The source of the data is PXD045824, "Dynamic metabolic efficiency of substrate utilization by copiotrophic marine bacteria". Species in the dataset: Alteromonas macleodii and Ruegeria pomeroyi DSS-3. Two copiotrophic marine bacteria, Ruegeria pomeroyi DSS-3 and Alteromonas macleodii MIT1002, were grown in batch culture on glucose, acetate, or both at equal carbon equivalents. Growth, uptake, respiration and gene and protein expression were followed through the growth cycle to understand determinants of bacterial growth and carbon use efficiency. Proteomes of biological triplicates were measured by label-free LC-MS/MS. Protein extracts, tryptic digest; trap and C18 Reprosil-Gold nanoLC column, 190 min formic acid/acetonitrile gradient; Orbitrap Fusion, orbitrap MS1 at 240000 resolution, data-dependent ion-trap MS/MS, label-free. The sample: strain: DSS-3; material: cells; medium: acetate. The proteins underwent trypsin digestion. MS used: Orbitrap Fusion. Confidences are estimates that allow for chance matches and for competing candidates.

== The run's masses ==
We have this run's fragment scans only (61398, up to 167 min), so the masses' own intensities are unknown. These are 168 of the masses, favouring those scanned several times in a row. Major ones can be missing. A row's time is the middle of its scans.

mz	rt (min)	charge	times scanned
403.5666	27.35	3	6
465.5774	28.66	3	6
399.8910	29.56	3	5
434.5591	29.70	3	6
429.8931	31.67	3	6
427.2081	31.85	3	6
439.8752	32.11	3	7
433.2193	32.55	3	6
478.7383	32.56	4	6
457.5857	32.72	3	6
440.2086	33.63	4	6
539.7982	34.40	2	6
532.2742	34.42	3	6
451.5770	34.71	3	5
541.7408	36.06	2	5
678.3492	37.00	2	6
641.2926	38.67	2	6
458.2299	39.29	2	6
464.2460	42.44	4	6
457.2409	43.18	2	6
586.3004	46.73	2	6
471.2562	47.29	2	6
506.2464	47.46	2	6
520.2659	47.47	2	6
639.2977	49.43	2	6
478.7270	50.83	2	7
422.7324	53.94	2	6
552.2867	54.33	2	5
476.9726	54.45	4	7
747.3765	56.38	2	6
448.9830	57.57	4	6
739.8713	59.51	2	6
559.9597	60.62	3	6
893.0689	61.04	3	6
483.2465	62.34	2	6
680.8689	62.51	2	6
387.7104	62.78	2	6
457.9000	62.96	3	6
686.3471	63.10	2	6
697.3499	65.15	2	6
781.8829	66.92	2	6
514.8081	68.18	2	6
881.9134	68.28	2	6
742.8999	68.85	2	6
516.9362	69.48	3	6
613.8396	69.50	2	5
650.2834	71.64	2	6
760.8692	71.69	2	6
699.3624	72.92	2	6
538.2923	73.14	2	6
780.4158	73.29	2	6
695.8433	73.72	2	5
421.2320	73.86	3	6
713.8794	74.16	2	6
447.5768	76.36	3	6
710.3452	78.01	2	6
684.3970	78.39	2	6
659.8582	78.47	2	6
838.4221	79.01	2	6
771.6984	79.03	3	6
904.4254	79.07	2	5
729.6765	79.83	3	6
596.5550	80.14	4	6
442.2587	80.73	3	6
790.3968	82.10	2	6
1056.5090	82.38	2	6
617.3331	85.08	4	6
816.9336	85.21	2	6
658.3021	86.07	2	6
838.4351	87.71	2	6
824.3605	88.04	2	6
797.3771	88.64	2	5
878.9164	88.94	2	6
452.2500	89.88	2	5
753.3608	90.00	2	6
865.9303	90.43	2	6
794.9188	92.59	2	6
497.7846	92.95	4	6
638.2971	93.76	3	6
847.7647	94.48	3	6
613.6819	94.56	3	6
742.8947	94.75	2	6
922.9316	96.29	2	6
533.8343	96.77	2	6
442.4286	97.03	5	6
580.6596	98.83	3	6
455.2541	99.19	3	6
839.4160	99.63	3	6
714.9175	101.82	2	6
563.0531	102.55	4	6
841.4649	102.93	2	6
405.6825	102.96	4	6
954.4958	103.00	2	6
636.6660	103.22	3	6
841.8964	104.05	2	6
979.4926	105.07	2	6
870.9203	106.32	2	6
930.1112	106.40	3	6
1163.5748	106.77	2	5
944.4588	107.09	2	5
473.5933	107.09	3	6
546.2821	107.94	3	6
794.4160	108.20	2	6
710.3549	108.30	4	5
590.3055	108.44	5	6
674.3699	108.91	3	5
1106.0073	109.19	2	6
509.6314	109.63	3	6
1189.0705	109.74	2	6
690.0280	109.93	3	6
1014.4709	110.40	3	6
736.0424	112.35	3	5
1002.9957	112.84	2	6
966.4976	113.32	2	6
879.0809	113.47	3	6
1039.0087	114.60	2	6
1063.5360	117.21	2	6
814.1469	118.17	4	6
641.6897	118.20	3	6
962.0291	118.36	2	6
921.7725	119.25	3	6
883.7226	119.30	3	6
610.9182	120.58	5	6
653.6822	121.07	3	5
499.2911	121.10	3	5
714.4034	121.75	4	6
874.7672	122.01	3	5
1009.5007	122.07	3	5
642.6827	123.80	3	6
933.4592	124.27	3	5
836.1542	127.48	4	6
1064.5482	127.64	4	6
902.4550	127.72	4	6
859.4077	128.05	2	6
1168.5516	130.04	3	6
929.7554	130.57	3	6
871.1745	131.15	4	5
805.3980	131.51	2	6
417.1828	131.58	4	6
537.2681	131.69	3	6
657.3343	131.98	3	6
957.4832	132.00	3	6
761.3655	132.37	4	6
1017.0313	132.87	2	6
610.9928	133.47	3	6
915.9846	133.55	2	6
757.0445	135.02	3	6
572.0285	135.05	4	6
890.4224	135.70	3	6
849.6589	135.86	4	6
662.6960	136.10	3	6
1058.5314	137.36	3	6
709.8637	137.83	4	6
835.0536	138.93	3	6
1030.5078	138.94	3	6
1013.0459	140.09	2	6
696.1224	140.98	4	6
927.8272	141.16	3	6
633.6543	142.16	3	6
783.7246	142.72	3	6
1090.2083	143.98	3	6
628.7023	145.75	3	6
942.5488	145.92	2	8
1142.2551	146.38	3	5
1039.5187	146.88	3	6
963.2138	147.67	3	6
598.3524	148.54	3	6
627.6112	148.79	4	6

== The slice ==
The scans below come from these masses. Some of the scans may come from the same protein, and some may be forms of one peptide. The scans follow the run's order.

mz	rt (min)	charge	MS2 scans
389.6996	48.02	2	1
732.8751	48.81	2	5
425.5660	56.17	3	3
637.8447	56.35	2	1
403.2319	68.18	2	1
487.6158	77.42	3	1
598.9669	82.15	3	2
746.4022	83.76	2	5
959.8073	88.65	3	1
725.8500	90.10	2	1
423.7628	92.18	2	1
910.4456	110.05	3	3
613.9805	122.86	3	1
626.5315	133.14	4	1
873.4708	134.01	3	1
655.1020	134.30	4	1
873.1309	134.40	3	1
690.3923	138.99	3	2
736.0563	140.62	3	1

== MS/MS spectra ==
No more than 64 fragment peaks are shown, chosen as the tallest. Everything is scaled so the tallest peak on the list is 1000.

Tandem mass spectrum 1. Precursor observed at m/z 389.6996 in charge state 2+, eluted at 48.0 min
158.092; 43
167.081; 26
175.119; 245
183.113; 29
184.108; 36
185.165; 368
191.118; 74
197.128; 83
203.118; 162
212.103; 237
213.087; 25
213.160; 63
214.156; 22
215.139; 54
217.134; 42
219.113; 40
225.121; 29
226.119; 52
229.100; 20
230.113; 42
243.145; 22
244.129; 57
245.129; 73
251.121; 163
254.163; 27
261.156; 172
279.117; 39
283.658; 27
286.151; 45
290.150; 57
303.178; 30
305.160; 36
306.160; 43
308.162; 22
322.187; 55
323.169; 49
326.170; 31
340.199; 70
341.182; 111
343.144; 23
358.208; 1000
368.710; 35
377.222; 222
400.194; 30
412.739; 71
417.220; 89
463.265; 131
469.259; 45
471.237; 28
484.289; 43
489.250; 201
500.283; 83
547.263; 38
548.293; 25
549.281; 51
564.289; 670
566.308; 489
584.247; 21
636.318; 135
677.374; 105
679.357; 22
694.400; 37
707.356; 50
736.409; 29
What each peak is: 261.156 [y2], 358.208 [y3], 489.250 [y4], 245.129 [y4^2], 636.318 [y5], 707.356 [y6], 290.150 [b3], 243.145 [y2-18], 244.129 [y2-17], 340.199 [y3-18], 341.182 [y3-17], 471.237 [y4-18], 343.144 [int MPN]
Potential peptides: {"AAFMPNK": 0.98}
From: Hydrolase, NUDIX family (SPO2759, Q5LPU0)

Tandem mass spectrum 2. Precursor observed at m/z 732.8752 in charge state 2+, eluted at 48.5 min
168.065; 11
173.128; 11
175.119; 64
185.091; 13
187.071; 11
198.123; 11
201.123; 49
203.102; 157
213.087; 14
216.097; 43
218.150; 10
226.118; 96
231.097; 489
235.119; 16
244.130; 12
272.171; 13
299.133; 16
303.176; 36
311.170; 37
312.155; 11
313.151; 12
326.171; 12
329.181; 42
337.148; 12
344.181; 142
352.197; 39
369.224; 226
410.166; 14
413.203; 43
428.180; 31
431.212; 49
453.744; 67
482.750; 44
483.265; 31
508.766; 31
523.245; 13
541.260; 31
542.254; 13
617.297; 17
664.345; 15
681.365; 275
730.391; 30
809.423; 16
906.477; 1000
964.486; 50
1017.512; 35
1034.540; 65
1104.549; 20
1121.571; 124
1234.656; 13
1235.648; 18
What each peak is: 175.119 [y1], 272.171 [y2], 369.224 [y3], 483.265 [y4], 681.365 [y6], 809.423 [y7], 906.477 [y8], 453.744 [y8^2], 1034.540 [y9], 1121.571 [y10], 1234.656 [y11], 231.097 [b2], 344.181 [b3], 431.212 [b4], 352.197 [y3-17], 664.345 [y6-17], 1017.512 [y9-17], 508.766 [y9-18^2], 1104.549 [y10-17], 213.087 [b2-18], 326.171 [b3-18], 413.203 [b4-18], 541.260 [b5-18], 203.102 [a2], 173.128 [int LS-28], 198.123 [int QP-28], 201.123 [int LS], 216.097 [int SQ], 226.118 [int QP], 311.170 [int LSQ-18], 313.151 [int SQP], 329.181 [int LSQ]
Potential peptides: {"TELSQPQPTNPPR": 0.99}
From: Peptide/nickel/opine uptake family ABC transporter, permease protein (SPO2816, Q5LPN2)

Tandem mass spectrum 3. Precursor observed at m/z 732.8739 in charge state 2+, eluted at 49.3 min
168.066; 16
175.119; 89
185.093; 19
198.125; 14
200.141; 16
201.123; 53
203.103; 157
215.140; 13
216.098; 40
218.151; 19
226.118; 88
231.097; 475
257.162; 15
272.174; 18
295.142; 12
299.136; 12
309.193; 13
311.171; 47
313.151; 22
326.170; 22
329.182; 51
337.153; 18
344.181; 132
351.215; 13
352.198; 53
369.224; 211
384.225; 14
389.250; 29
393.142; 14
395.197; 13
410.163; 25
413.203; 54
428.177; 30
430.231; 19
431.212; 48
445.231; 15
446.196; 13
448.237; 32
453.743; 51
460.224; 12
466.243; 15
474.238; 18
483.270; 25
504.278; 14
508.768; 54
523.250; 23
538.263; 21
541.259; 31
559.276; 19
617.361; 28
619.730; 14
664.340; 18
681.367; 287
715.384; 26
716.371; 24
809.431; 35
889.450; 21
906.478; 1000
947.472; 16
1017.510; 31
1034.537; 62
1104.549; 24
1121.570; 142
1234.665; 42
The same precursor as scan 2. Recurring here: scan 2's y4, y6, y7, y8, y8^2, y9, y10 and y11.
What each peak is: 175.119 [y1], 272.174 [y2], 369.224 [y3], 483.270 [y4], 681.367 [y6], 809.431 [y7], 906.478 [y8], 453.743 [y8^2], 1034.537 [y9], 1121.570 [y10], 1234.665 [y11], 231.097 [b2], 344.181 [b3], 431.212 [b4], 559.276 [b5], 351.215 [y3-18], 352.198 [y3-17], 466.243 [y4-17], 664.340 [y6-17], 889.450 [y8-17], 445.231 [y8-17^2], 1017.510 [y9-17], 508.768 [y9-18^2], 1104.549 [y10-17], 326.170 [b3-18], 413.203 [b4-18], 541.259 [b5-18], 203.103 [a2], 198.125 [int QP-28], 201.123 [int LS], 216.098 [int SQ], 226.118 [int QP], 295.142 [int SQP-18], 311.171 [int LSQ-18], 313.151 [int SQP], 329.182 [int LSQ], 538.263 [int PQPTN]
Potential peptides: {"TELSQPQPTNPPR": 0.99}
From: Peptide/nickel/opine uptake family ABC transporter, permease protein (SPO2816, Q5LPN2)

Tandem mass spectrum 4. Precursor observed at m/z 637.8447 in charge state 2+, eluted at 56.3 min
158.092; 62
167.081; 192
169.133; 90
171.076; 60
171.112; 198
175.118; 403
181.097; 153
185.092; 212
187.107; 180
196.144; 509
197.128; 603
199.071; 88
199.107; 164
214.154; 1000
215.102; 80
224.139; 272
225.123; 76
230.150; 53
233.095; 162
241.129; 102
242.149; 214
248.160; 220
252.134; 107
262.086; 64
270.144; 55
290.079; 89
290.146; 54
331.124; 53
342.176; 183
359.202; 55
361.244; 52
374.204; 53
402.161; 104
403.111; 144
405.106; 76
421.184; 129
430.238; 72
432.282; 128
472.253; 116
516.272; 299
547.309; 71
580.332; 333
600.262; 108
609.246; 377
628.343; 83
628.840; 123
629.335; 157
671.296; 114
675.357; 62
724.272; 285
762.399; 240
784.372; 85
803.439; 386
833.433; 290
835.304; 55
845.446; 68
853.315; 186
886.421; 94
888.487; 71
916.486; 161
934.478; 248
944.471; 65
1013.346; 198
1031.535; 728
What each peak is: 175.118 [y1], 359.202 [y3], 430.238 [y4], 803.439 [y7], 580.332 [y10^2], 215.102 [b2], 472.253 [b4], 845.446 [b7], 916.486 [b8], 158.092 [y1-17], 342.176 [y3-17], 187.107 [a2], 888.487 [a8], 628.840 [p-18^2], 629.335 [p-17^2], 374.204 [int PYL]
Potential peptides: {"DVTRPYLAPSR": 0.99}
From: DUF2948 domain-containing protein (SPOA0138, Q5LL89)
Probable co-eluting peptide: QLPTASQDAITK/2 at m/z 636.84, with 242.149 [b2], 248.160 [y2], 361.244 [y3], 432.282 [y4], 547.309 [y5], 762.399 [y7], 833.433 [y8], 934.478 [y9], 1031.535 [y10]

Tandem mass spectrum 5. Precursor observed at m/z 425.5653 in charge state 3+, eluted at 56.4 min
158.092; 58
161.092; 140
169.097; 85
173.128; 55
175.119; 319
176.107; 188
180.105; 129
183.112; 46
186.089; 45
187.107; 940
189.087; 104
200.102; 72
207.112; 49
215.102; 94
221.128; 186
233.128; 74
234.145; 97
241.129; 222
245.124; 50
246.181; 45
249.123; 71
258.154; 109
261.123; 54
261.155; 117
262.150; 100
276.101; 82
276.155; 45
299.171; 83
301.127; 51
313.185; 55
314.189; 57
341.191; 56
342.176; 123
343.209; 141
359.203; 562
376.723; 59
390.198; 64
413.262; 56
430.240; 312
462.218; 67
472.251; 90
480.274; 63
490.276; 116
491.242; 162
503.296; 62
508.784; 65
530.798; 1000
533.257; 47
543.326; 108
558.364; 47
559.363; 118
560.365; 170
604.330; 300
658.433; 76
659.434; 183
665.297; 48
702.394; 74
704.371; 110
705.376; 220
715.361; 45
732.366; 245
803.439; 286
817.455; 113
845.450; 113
Same neutral mass as scan 4, in a different charge state and at about the same time. Recurring here: that scan's b2, b4, b7, y1, y3, y4 and y7.
What each peak is: 175.119 [y1], 262.150 [y2], 359.203 [y3], 180.105 [y3^2], 430.240 [y4], 543.326 [y5], 803.439 [y7], 480.274 [y8^2], 530.798 [y9^2], 215.102 [b2], 472.251 [b4], 732.366 [b6], 845.450 [b7], 158.092 [y1-17], 245.124 [y2-17], 341.191 [y3-18], 342.176 [y3-17], 207.112 [y4-17^2], 187.107 [a2], 704.371 [a6], 817.455 [a7], 169.097 [int AP], 233.128 [int PY-28], 258.154 [int TR], 261.123 [int PY]
Potential peptides: {"DVTRPYLAPSR": 0.99}
From: DUF2948 domain-containing protein (SPOA0138, Q5LL89)

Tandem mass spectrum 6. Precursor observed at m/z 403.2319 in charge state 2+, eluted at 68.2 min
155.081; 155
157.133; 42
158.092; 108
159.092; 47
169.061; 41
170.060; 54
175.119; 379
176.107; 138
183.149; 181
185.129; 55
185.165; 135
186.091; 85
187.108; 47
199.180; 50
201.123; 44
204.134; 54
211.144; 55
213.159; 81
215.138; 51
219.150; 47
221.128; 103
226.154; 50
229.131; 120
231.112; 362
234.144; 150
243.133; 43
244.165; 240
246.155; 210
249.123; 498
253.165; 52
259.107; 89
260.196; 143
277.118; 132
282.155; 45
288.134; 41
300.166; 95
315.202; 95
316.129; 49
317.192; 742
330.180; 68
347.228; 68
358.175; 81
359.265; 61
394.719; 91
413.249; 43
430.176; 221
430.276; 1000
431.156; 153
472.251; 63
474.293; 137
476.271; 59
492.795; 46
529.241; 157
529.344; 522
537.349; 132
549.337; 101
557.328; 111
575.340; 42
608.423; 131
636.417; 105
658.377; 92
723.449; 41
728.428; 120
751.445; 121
What each peak is: 175.119 [y1], 246.155 [y2], 317.192 [y3], 430.276 [y4], 529.344 [y5], 277.118 [b2], 158.092 [y1-17], 229.131 [y2-17], 300.166 [y3-17], 413.249 [y4-17], 259.107 [b2-18], 358.175 [b3-18], 249.123 [a2], 394.719 [p-17^2], 157.133 [int LA-28], 185.129 [int LA], 185.165 [int VL-28], 213.159 [int VL]
Potential peptides: {"EFVLAAR": 0.99}
From: Peptide/nickel/opine uptake family ABC transporter, permease protein (SPO2816, Q5LPN2)

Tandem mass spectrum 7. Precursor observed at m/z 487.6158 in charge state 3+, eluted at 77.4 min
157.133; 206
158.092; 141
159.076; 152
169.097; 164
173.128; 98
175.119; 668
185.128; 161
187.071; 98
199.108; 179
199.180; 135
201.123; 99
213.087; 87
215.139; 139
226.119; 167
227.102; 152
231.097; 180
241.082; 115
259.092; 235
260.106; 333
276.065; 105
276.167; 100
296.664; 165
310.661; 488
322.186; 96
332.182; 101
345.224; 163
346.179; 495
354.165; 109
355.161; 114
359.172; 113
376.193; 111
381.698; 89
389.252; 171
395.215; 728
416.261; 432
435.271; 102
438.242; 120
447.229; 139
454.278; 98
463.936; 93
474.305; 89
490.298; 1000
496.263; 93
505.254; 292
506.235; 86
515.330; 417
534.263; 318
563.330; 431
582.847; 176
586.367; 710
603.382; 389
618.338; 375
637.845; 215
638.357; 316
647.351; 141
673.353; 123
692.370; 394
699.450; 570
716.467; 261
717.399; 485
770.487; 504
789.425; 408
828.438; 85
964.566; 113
What each peak is: 175.119 [y1], 345.224 [y3], 416.261 [y4], 515.330 [y5], 586.367 [y6], 699.450 [y7], 770.487 [y8], 454.278 [y9^2], 964.566 [y10], 582.847 [y12^2], 463.936 [y14^3], 169.097 [b2], 346.179 [b7^2], 381.698 [b8^2], 438.242 [b9^2], 158.092 [y1-17], 638.357 [y13-17^2], 322.186 [int HAL]
Potential peptides: {"APQSLGHALAVAAVR": 0.99}
From: Hydrolase, NUDIX family (SPO2759, Q5LPU0)
Probable co-eluting peptide: LEAAEAAGVLSASGGR/3 at m/z 486.92, with 376.193 [y4], 447.229 [y5], 534.263 [y6], 647.351 [y7]

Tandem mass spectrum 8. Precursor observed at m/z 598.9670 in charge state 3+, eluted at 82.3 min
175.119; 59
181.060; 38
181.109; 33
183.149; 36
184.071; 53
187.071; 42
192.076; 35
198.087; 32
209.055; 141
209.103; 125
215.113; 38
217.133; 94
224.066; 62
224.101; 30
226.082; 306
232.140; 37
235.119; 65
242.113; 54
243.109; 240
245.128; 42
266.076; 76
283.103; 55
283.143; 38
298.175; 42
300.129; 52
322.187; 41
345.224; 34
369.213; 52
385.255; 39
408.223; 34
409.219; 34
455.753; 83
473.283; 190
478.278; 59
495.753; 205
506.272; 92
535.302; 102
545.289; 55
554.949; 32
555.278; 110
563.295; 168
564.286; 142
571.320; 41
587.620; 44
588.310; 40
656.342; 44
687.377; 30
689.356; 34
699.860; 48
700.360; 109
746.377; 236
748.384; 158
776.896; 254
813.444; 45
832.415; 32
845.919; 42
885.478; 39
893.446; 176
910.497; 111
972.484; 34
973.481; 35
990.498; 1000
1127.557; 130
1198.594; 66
What each peak is: 175.119 [y1], 232.140 [y2], 345.224 [y3], 473.283 [y4], 588.310 [y5], 689.356 [y6], 746.377 [y7], 893.446 [y8], 990.498 [y9], 495.753 [y9^2], 1127.557 [y10], 564.286 [y10^2], 1198.594 [y11], 656.342 [y12^2], 699.860 [y13^2], 748.384 [y14^2], 776.896 [y15^2], 243.109 [b2], 300.129 [b3], 972.484 [y9-18], 973.481 [y9-17], 555.278 [y10-18^2], 832.415 [y16-17^2], 226.082 [b2-17], 283.103 [b3-17], 215.113 [a2], 181.109 [int AH-28], 209.103 [int AH], 217.133 [int PF-28], 224.101 [int GPS-18], 235.119 [int HP], 242.113 [int GPS], 245.128 [int PF], 298.175 [int PSL], 322.187 [int LAH], 369.213 [int PSLA], 409.219 [int SLAH], 506.272 [int PSLAH]
Potential peptides: {"NQGPSLAHPFGTDQLGR": 0.99}
From: Peptide/nickel/opine uptake family ABC transporter, permease protein (SPO2816, Q5LPN2)

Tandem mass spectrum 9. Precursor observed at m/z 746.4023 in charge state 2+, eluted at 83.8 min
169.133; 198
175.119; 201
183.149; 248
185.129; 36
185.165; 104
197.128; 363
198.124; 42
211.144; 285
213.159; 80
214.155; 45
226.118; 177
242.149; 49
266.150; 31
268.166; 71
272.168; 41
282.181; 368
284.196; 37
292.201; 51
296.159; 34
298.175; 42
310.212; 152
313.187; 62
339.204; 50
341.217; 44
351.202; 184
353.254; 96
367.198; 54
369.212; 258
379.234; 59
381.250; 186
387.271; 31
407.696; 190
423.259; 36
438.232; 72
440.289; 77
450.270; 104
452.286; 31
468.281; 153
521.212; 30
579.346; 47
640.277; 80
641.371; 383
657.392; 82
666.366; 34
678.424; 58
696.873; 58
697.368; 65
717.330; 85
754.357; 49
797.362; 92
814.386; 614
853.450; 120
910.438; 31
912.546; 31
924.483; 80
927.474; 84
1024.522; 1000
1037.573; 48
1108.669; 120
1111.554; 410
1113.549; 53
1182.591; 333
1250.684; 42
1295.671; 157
What each peak is: 175.119 [y1], 521.212 [y4], 717.330 [y6], 814.386 [y7], 407.696 [y7^2], 927.474 [y8], 1024.522 [y9], 1111.554 [y10], 1182.591 [y11], 1295.671 [y12], 696.873 [y13^2], 197.128 [b2], 310.212 [b3], 381.250 [b4], 468.281 [b5], 678.424 [b7], 797.362 [y7-17], 910.438 [y8-17], 292.201 [b3-18], 450.270 [b5-18], 169.133 [a2], 353.254 [a4], 440.289 [a5], 183.149 [int PL-28], 185.129 [int LA], 211.144 [int PL], 282.181 [int PLA], 298.175 [int SPL], 369.212 [int PLAS], 579.346 [int PLASPL], 640.277 [int PPVC[+57.0215]AD]
Potential peptides: {"VPLASPLPPVC[+57.0215]ADR": 0.99}
From: Hydrolase, NUDIX family (SPO2759, Q5LPU0)

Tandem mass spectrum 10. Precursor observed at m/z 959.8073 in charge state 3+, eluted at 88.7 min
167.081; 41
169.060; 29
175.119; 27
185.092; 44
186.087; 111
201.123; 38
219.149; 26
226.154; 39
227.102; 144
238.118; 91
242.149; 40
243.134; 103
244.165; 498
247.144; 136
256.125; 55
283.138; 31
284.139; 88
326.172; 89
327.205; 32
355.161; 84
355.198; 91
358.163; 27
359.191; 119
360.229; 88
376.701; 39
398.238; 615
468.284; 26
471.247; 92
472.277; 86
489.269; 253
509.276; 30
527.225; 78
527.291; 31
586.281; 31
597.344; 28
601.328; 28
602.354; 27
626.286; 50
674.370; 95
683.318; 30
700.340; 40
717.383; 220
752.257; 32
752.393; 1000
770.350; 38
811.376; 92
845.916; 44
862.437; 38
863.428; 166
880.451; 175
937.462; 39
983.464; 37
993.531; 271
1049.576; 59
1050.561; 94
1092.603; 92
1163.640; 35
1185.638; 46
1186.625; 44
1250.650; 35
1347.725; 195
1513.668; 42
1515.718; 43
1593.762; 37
What each peak is: none
Potential peptides: no reliable match

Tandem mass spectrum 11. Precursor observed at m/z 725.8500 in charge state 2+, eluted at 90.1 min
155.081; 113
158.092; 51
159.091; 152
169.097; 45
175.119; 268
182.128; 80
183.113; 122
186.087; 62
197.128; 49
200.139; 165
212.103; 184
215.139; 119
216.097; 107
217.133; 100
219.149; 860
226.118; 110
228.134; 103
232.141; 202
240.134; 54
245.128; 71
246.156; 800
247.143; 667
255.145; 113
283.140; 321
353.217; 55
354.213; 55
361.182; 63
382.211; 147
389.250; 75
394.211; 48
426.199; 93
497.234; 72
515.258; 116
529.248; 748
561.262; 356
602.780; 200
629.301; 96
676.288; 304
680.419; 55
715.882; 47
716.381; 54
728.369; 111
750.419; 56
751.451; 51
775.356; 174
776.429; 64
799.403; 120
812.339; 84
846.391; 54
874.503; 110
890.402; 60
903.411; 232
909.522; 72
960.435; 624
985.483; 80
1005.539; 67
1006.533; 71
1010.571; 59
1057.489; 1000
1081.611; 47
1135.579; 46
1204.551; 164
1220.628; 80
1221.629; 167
What each peak is: 175.119 [y1], 246.156 [y2], 361.182 [y3], 561.262 [y5], 676.288 [y6], 775.356 [y7], 846.391 [y8], 903.411 [y9], 960.435 [y10], 1057.489 [y11], 529.248 [y11^2], 1204.551 [y12], 602.780 [y12^2], 247.143 [b2], 394.211 [b3], 158.092 [y1-17], 219.149 [a2], 155.081 [int PG], 186.087 [int GGA], 212.103 [int PGG], 217.133 [int FP-28], 245.128 [int FP], 283.140 [int PGGA], 497.234 [int PGGAVD]
Potential peptides: {"FVFPGGAVDAEDAR": 0.99}
From: Hydrolase, NUDIX family (SPO2759, Q5LPU0)
Probable co-eluting peptide: QVSQMVTVADLTR/2 at m/z 724.38, with 228.134 [b2], 389.250 [y3], 874.503 [y8], 1005.539 [y9], 1220.628 [y11]

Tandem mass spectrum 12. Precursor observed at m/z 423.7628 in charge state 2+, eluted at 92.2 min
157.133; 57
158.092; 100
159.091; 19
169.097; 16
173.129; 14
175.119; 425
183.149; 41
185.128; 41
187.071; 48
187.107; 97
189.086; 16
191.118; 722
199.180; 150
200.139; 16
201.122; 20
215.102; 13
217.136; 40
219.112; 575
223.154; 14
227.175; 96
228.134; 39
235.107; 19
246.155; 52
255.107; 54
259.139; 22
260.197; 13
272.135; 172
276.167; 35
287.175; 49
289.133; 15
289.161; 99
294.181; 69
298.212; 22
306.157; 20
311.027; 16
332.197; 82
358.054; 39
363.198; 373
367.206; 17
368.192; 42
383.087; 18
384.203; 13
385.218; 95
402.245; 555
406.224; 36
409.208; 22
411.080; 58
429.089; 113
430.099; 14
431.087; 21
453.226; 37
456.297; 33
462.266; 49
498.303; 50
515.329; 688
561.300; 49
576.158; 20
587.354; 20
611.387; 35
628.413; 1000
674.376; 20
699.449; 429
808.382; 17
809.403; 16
What each peak is: 175.119 [y1], 289.161 [y2], 402.245 [y3], 515.329 [y4], 628.413 [y5], 699.449 [y6], 219.112 [b2], 332.197 [b3], 158.092 [y1-17], 272.135 [y2-17], 385.218 [y3-17], 498.303 [y4-17], 611.387 [y5-17], 191.118 [a2], 157.133 [int AL-28], 185.128 [int AL], 199.180 [int LL-28], 200.139 [int LN-28], 227.175 [int LL], 228.134 [int LN], 298.212 [int ALL]
Potential peptides: {"FALLLNR": 0.99}
From: DUF2948 domain-containing protein (SPOA0138, Q5LL89)

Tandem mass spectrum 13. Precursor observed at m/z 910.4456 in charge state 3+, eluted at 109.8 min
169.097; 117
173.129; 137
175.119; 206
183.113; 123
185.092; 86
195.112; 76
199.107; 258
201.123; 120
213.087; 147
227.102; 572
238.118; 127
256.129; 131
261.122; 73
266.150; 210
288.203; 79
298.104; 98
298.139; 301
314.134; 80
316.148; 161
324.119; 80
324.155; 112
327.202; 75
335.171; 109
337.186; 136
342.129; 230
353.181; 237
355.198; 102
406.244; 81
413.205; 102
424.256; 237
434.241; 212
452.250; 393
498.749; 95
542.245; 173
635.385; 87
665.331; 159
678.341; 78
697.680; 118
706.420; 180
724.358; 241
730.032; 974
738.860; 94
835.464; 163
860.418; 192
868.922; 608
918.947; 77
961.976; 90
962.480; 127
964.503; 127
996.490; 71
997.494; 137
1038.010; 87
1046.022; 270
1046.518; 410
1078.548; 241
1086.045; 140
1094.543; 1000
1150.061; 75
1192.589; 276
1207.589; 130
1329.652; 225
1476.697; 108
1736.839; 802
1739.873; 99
What each peak is: 175.119 [y1], 288.203 [y2], 635.385 [y5], 706.420 [y6], 835.464 [y7], 964.503 [y8], 1078.548 [y9], 1192.589 [y10], 1329.652 [y11], 665.331 [y11^2], 1476.697 [y12], 738.860 [y12^2], 1736.839 [y14], 868.922 [y14^2], 961.976 [y16^2], 997.494 [y17^2], 1046.022 [y18^2], 1094.543 [y19^2], 1207.589 [y21^2], 201.123 [b2], 316.148 [b3], 413.205 [b4], 542.245 [b5], 860.418 [y14-17^2], 1086.045 [y19-17^2], 1150.061 [y20-18^2], 183.113 [b2-18], 298.139 [b3-18], 173.129 [a2], 169.097 [int PA], 185.092 [int DP-28], 195.112 [int PP], 199.107 [int PE-28], 213.087 [int DP], 227.102 [int PE], 238.118 [int PAS-18], 256.129 [int PAS], 261.122 [int PY], 266.150 [int PPA], 314.134 [int TDP], 324.119 [int DPE-18], 324.155 [int PEP], 342.129 [int DPE], 353.181 [int PPAS], 355.198 [int PASV], 452.250 [int PPASV], 962.480 [y16^2+i], 1046.518 [y18^2+i]
Potential peptides: {"VTDPEPPASVPYFHNNEEASLFLR": 0.99}
From: Hydrolase, NUDIX family (SPO2759, Q5LPU0)

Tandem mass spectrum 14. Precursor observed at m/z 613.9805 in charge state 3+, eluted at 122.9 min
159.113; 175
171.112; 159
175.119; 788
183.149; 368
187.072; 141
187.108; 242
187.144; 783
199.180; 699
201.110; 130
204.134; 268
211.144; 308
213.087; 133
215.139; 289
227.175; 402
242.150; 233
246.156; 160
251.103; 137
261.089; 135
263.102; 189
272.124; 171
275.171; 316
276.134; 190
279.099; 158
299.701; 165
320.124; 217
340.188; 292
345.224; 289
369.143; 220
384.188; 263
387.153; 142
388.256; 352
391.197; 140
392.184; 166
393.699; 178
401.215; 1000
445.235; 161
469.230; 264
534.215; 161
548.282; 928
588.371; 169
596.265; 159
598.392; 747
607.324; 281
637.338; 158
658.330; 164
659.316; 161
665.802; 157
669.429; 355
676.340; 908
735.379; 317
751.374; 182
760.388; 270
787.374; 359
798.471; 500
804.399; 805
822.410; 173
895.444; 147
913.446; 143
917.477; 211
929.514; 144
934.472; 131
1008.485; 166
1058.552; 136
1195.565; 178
What each peak is: 175.119 [y1], 401.215 [y3], 201.110 [y3^2], 548.282 [y4], 676.340 [y5], 804.399 [y6], 917.477 [y7], 1195.565 [y9], 227.175 [b2], 760.388 [b7], 384.188 [y3-17], 658.330 [y5-18], 659.316 [y5-17], 787.374 [y6-17], 393.699 [y6-18^2], 199.180 [a2], 272.124 [int DGV], 320.124 [int FDG], 387.153 [int DGVD], 392.184 [int DYL]
Potential peptides: {"LLFDGVDYLQQFPER": 0.99}
From: Peptide/nickel/opine uptake family ABC transporter, permease protein (SPO2816, Q5LPN2)

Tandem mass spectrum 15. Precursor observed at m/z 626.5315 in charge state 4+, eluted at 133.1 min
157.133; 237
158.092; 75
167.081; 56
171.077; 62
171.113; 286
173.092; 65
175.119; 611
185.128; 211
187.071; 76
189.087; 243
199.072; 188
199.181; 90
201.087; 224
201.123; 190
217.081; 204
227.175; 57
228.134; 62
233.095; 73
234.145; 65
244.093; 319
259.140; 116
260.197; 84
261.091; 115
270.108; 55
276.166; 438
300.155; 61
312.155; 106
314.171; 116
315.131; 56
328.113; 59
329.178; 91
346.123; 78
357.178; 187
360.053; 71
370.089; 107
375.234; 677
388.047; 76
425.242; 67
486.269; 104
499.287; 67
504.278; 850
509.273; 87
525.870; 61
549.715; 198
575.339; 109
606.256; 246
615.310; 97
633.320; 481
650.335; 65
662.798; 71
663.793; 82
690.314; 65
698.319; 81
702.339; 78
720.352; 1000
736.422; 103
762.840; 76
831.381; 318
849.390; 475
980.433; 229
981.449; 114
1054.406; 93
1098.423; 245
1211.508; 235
What each peak is: none
Potential peptides: none found

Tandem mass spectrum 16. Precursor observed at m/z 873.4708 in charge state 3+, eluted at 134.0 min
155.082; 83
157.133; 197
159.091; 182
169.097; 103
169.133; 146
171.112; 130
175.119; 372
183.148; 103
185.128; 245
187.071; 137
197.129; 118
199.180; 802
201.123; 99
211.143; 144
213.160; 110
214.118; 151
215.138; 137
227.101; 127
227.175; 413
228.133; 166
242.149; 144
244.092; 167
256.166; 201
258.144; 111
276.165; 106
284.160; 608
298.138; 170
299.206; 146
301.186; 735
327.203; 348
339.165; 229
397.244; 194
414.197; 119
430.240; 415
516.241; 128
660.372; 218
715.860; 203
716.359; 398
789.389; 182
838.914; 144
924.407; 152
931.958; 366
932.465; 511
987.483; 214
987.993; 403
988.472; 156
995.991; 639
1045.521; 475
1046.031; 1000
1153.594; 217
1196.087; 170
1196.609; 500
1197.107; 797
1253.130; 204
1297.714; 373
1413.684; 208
What each peak is: 175.119 [y1], 276.165 [y2], 430.240 [y4], 715.860 [y12^2], 789.389 [y13^2], 838.914 [y14^2], 931.958 [y16^2], 995.991 [y17^2], 1045.521 [y18^2], 1196.087 [y21^2], 227.175 [b2], 1413.684 [y12-17], 987.483 [y17-17^2], 397.244 [b4-18], 199.180 [a2], 414.197 [int VQDA], 159.091 [imm. W], 716.359 [y12^2+i], 932.465 [y16^2+i], 987.993 [y17-17^2+i], 1046.031 [y18^2+i]
Potential peptides: {"IISTLVQDAVFPITEMSWRPGTR with an M+1 precursor": 0.90}
From: DUF2948 domain-containing protein (SPOA0138, Q5LL89)

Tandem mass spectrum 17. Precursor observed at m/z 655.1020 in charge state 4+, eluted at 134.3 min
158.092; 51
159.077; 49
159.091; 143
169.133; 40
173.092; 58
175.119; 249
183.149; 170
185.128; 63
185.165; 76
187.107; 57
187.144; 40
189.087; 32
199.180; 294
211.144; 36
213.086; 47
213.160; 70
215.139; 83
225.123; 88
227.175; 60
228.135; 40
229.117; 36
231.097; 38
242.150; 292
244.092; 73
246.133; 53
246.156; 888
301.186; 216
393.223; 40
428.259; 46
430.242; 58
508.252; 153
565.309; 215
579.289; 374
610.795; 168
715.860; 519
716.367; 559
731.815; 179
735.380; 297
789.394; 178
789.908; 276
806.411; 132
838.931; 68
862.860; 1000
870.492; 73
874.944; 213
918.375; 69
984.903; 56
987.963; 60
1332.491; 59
What each peak is: 175.119 [y1], 430.242 [y4], 610.795 [y10^2], 715.860 [y12^2], 789.394 [y13^2], 838.931 [y14^2], 227.175 [b2], 870.492 [b8], 158.092 [y1-17], 199.180 [a2], 159.091 [imm. W], 716.367 [y12^2+i]
Potential peptides: {"IISTLVQDAVFPITEMSWRPGTR": 0.90}
From: DUF2948 domain-containing protein (SPOA0138, Q5LL89)

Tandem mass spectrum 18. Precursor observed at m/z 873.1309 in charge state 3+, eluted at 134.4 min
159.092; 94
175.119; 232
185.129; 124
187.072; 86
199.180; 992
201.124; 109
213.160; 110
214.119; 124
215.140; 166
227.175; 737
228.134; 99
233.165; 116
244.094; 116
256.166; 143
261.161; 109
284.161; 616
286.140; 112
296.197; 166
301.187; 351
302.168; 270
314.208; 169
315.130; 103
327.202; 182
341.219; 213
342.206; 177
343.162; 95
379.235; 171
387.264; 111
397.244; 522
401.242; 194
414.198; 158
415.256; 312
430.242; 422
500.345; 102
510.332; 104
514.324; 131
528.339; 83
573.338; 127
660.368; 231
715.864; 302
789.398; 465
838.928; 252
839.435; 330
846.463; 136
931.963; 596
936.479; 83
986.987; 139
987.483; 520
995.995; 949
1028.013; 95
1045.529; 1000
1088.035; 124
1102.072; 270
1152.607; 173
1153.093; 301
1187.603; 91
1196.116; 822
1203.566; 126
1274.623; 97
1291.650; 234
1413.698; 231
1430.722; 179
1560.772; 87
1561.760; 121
Same neutral mass as scan 17, in a different charge state and at about the same time. Recurring here: that scan's b2, y1, y4, y12^2, y13^2 and y14^2.
What each peak is: 175.119 [y1], 430.242 [y4], 1430.722 [y12], 715.864 [y12^2], 789.398 [y13^2], 838.928 [y14^2], 931.963 [y16^2], 995.995 [y17^2], 1045.529 [y18^2], 1102.072 [y19^2], 1196.116 [y21^2], 227.175 [b2], 314.208 [b3], 415.256 [b4], 528.339 [b5], 1203.566 [y10-17], 1413.698 [y12-17], 1560.772 [y13-17], 986.987 [y17-18^2], 987.483 [y17-17^2], 1187.603 [y21-17^2], 296.197 [b3-18], 397.244 [b4-18], 510.332 [b5-18], 199.180 [a2], 387.264 [a4], 500.345 [a5], 187.072 [int DA], 201.124 [int IS], 213.160 [int LV], 215.140 [int TL], 228.134 [int VQ], 244.094 [int QD], 286.140 [int DAV], 315.130 [int QDA], 341.219 [int LVQ], 343.162 [int VQD], 401.242 [int STLV], 414.198 [int VQDA], 159.092 [imm. W], 839.435 [y14^2+i]
Potential peptides: {"IISTLVQDAVFPITEMSWRPGTR": 0.99}
From: DUF2948 domain-containing protein (SPOA0138, Q5LL89)

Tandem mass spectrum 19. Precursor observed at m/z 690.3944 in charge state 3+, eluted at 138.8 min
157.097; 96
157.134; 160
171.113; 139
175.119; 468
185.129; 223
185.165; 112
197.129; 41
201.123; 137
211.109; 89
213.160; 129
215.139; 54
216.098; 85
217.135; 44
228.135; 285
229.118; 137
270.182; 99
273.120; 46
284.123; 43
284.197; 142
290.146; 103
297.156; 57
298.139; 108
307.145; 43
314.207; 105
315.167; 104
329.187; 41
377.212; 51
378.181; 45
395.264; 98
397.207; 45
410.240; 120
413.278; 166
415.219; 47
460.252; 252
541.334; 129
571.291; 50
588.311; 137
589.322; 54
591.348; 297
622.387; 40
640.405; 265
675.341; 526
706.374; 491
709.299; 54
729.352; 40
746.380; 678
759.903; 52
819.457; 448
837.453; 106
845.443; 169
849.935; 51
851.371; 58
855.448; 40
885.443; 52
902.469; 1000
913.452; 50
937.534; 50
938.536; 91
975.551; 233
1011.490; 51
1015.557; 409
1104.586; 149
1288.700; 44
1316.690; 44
What each peak is: 175.119 [y1], 290.146 [y2], 460.252 [y4], 588.311 [y5], 675.341 [y6], 746.380 [y7], 845.443 [y8], 902.469 [y9], 1015.557 [y10], 1316.690 [y13], 228.135 [b2], 315.167 [b3], 541.334 [b5], 640.405 [b6], 273.120 [y2-17], 729.352 [y7-17], 885.443 [y9-17], 211.109 [b2-17], 297.156 [b3-18], 298.139 [b3-17], 410.240 [b4-18], 622.387 [b6-18], 937.534 [b9-18], 157.097 [int GV], 171.113 [int LG], 185.165 [int LV-28], 201.123 [int SL], 213.160 [int LV], 216.098 [int QS], 229.118 [int ID], 270.182 [int VLG], 314.207 [int SLL], 413.278 [int SLLV], 415.219 [int VIDS]
Potential peptides: {"VQSLLVIDSVLGVASQGIDR": 0.90}
From: DUF2948 domain-containing protein (SPOA0138, Q5LL89)
Probable co-eluting peptide: ALVAAQETALEGVIDTLTTR/3 at m/z 691.38, with 185.129 [b2], 284.197 [b3], 377.212 [y3], 591.348 [y5], 706.374 [y6], 819.457 [y7], 975.551 [y9], 1104.586 [y10]

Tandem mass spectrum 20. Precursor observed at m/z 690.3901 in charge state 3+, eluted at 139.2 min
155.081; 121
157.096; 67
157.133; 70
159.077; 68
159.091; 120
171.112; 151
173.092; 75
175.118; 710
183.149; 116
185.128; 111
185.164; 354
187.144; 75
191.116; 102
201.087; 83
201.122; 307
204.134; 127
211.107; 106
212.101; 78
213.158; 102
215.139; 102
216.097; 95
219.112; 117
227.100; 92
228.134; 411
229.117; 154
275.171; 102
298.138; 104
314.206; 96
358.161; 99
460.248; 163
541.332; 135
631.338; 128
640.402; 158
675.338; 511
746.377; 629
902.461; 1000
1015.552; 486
Same precursor as scan 19 and at about the same time. Recurring here: that scan's b5, b6, y1, y4, y6, y7, y9 and y10.
What each peak is: 175.118 [y1], 460.248 [y4], 675.338 [y6], 746.377 [y7], 902.461 [y9], 1015.552 [y10], 228.134 [b2], 541.332 [b5], 640.402 [b6], 211.107 [b2-17], 298.138 [b3-17], 157.096 [int GV], 159.077 [int AS], 171.112 [int LG], 185.164 [int LV-28], 201.122 [int SL], 213.158 [int LV], 216.097 [int QS], 229.117 [int ID], 314.206 [int SLL]
Potential peptides: {"VQSLLVIDSVLGVASQGIDR": 0.90}
From: DUF2948 domain-containing protein (SPOA0138, Q5LL89)

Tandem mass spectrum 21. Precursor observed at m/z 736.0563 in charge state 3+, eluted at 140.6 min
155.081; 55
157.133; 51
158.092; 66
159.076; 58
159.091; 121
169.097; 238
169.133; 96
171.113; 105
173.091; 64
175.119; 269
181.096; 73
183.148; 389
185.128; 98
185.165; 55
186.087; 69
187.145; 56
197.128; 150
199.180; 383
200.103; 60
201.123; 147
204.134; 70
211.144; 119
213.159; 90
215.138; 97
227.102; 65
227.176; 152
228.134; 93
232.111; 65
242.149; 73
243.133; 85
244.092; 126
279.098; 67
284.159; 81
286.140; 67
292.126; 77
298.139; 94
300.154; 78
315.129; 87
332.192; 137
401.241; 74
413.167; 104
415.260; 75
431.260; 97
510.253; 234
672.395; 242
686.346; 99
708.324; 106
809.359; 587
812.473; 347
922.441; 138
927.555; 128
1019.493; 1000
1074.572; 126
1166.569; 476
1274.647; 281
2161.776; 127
Relative to scan 18, the neutral mass is about 411.22 Da lighter. The peaks in common include scan 18's b2, b4 and y1. Moved by the same mass, divided by the ion's charge: that scan's y12 to 1019.493 (y8 here), y12^2 to 510.253 (y8^2 here).
What each peak is: 175.119 [y1], 708.324 [y5], 809.359 [y6], 922.441 [y7], 1019.493 [y8], 510.253 [y8^2], 1166.569 [y9], 227.176 [b2], 415.260 [b4], 158.092 [y1-17], 199.180 [a2], 171.113 [int AV], 183.148 [int PI-28], 185.165 [int LV-28], 187.145 [int TL-28], 197.128 [int TL-18], 201.123 [int IS], 211.144 [int PI], 213.159 [int LV], 215.138 [int TL], 228.134 [int VQ], 244.092 [int QD], 286.140 [int DAV], 315.129 [int QDA], 401.241 [int STLV], 159.091 [imm. W]
Potential peptides: {"IISTLVQDAVFPITEMSWR": 0.90}
From: DUF2948 domain-containing protein (SPOA0138, Q5LL89)

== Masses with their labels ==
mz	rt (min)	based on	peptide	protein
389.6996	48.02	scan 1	AAFMPNK	Hydrolase, NUDIX family (Q5LPU0)
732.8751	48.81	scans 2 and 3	TELSQPQPTNPPR	Peptide/nickel/opine uptake family ABC transporter, permease protein (Q5LPN2)
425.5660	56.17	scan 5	DVTRPYLAPSR	DUF2948 domain-containing protein (Q5LL89)
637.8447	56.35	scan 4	DVTRPYLAPSR	DUF2948 domain-containing protein (Q5LL89)
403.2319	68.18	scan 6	EFVLAAR	Peptide/nickel/opine uptake family ABC transporter, permease protein (Q5LPN2)
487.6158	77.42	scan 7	APQSLGHALAVAAVR	Hydrolase, NUDIX family (Q5LPU0)
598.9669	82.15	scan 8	NQGPSLAHPFGTDQLGR	Peptide/nickel/opine uptake family ABC transporter, permease protein (Q5LPN2)
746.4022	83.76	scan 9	VPLASPLPPVC[+57.0215]ADR	Hydrolase, NUDIX family (Q5LPU0)
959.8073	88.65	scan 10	no label	-
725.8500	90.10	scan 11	FVFPGGAVDAEDAR	Hydrolase, NUDIX family (Q5LPU0)
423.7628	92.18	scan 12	FALLLNR	DUF2948 domain-containing protein (Q5LL89)
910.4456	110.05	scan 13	VTDPEPPASVPYFHNNEEASLFLR	Hydrolase, NUDIX family (Q5LPU0)
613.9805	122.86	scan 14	LLFDGVDYLQQFPER	Peptide/nickel/opine uptake family ABC transporter, permease protein (Q5LPN2)
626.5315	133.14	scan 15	no label	-
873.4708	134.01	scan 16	IISTLVQDAVFPITEMSWRPGTR with an M+1 precursor	DUF2948 domain-containing protein (Q5LL89)
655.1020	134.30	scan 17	IISTLVQDAVFPITEMSWRPGTR	DUF2948 domain-containing protein (Q5LL89)
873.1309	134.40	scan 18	IISTLVQDAVFPITEMSWRPGTR	DUF2948 domain-containing protein (Q5LL89)
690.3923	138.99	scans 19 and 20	VQSLLVIDSVLGVASQGIDR	DUF2948 domain-containing protein (Q5LL89)
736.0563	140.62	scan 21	IISTLVQDAVFPITEMSWR	DUF2948 domain-containing protein (Q5LL89)

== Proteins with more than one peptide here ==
- Scans 1, 7, 9, 11 and 13: 5 peptides of Hydrolase, NUDIX family (SPO2759, Q5LPU0). These scans cover residues 37-71, 76-90 and 202-225 of its 235 residues.
- Scans 2, 3, 6, 8 and 14: 4 peptides of Peptide/nickel/opine uptake family ABC transporter, permease protein (SPO2816, Q5LPN2). These scans cover residues 2-14, 64-80, 193-199 and 256-270 of its 303 residues.
- Scans 4, 5, 12, 16, 17, 18, 19, 20 and 21: 5 peptides of DUF2948 domain-containing protein (SPOA0138, Q5LL89). These scans cover residues 26-48, 50-56, 75-94 and 141-151 of its 158 residues.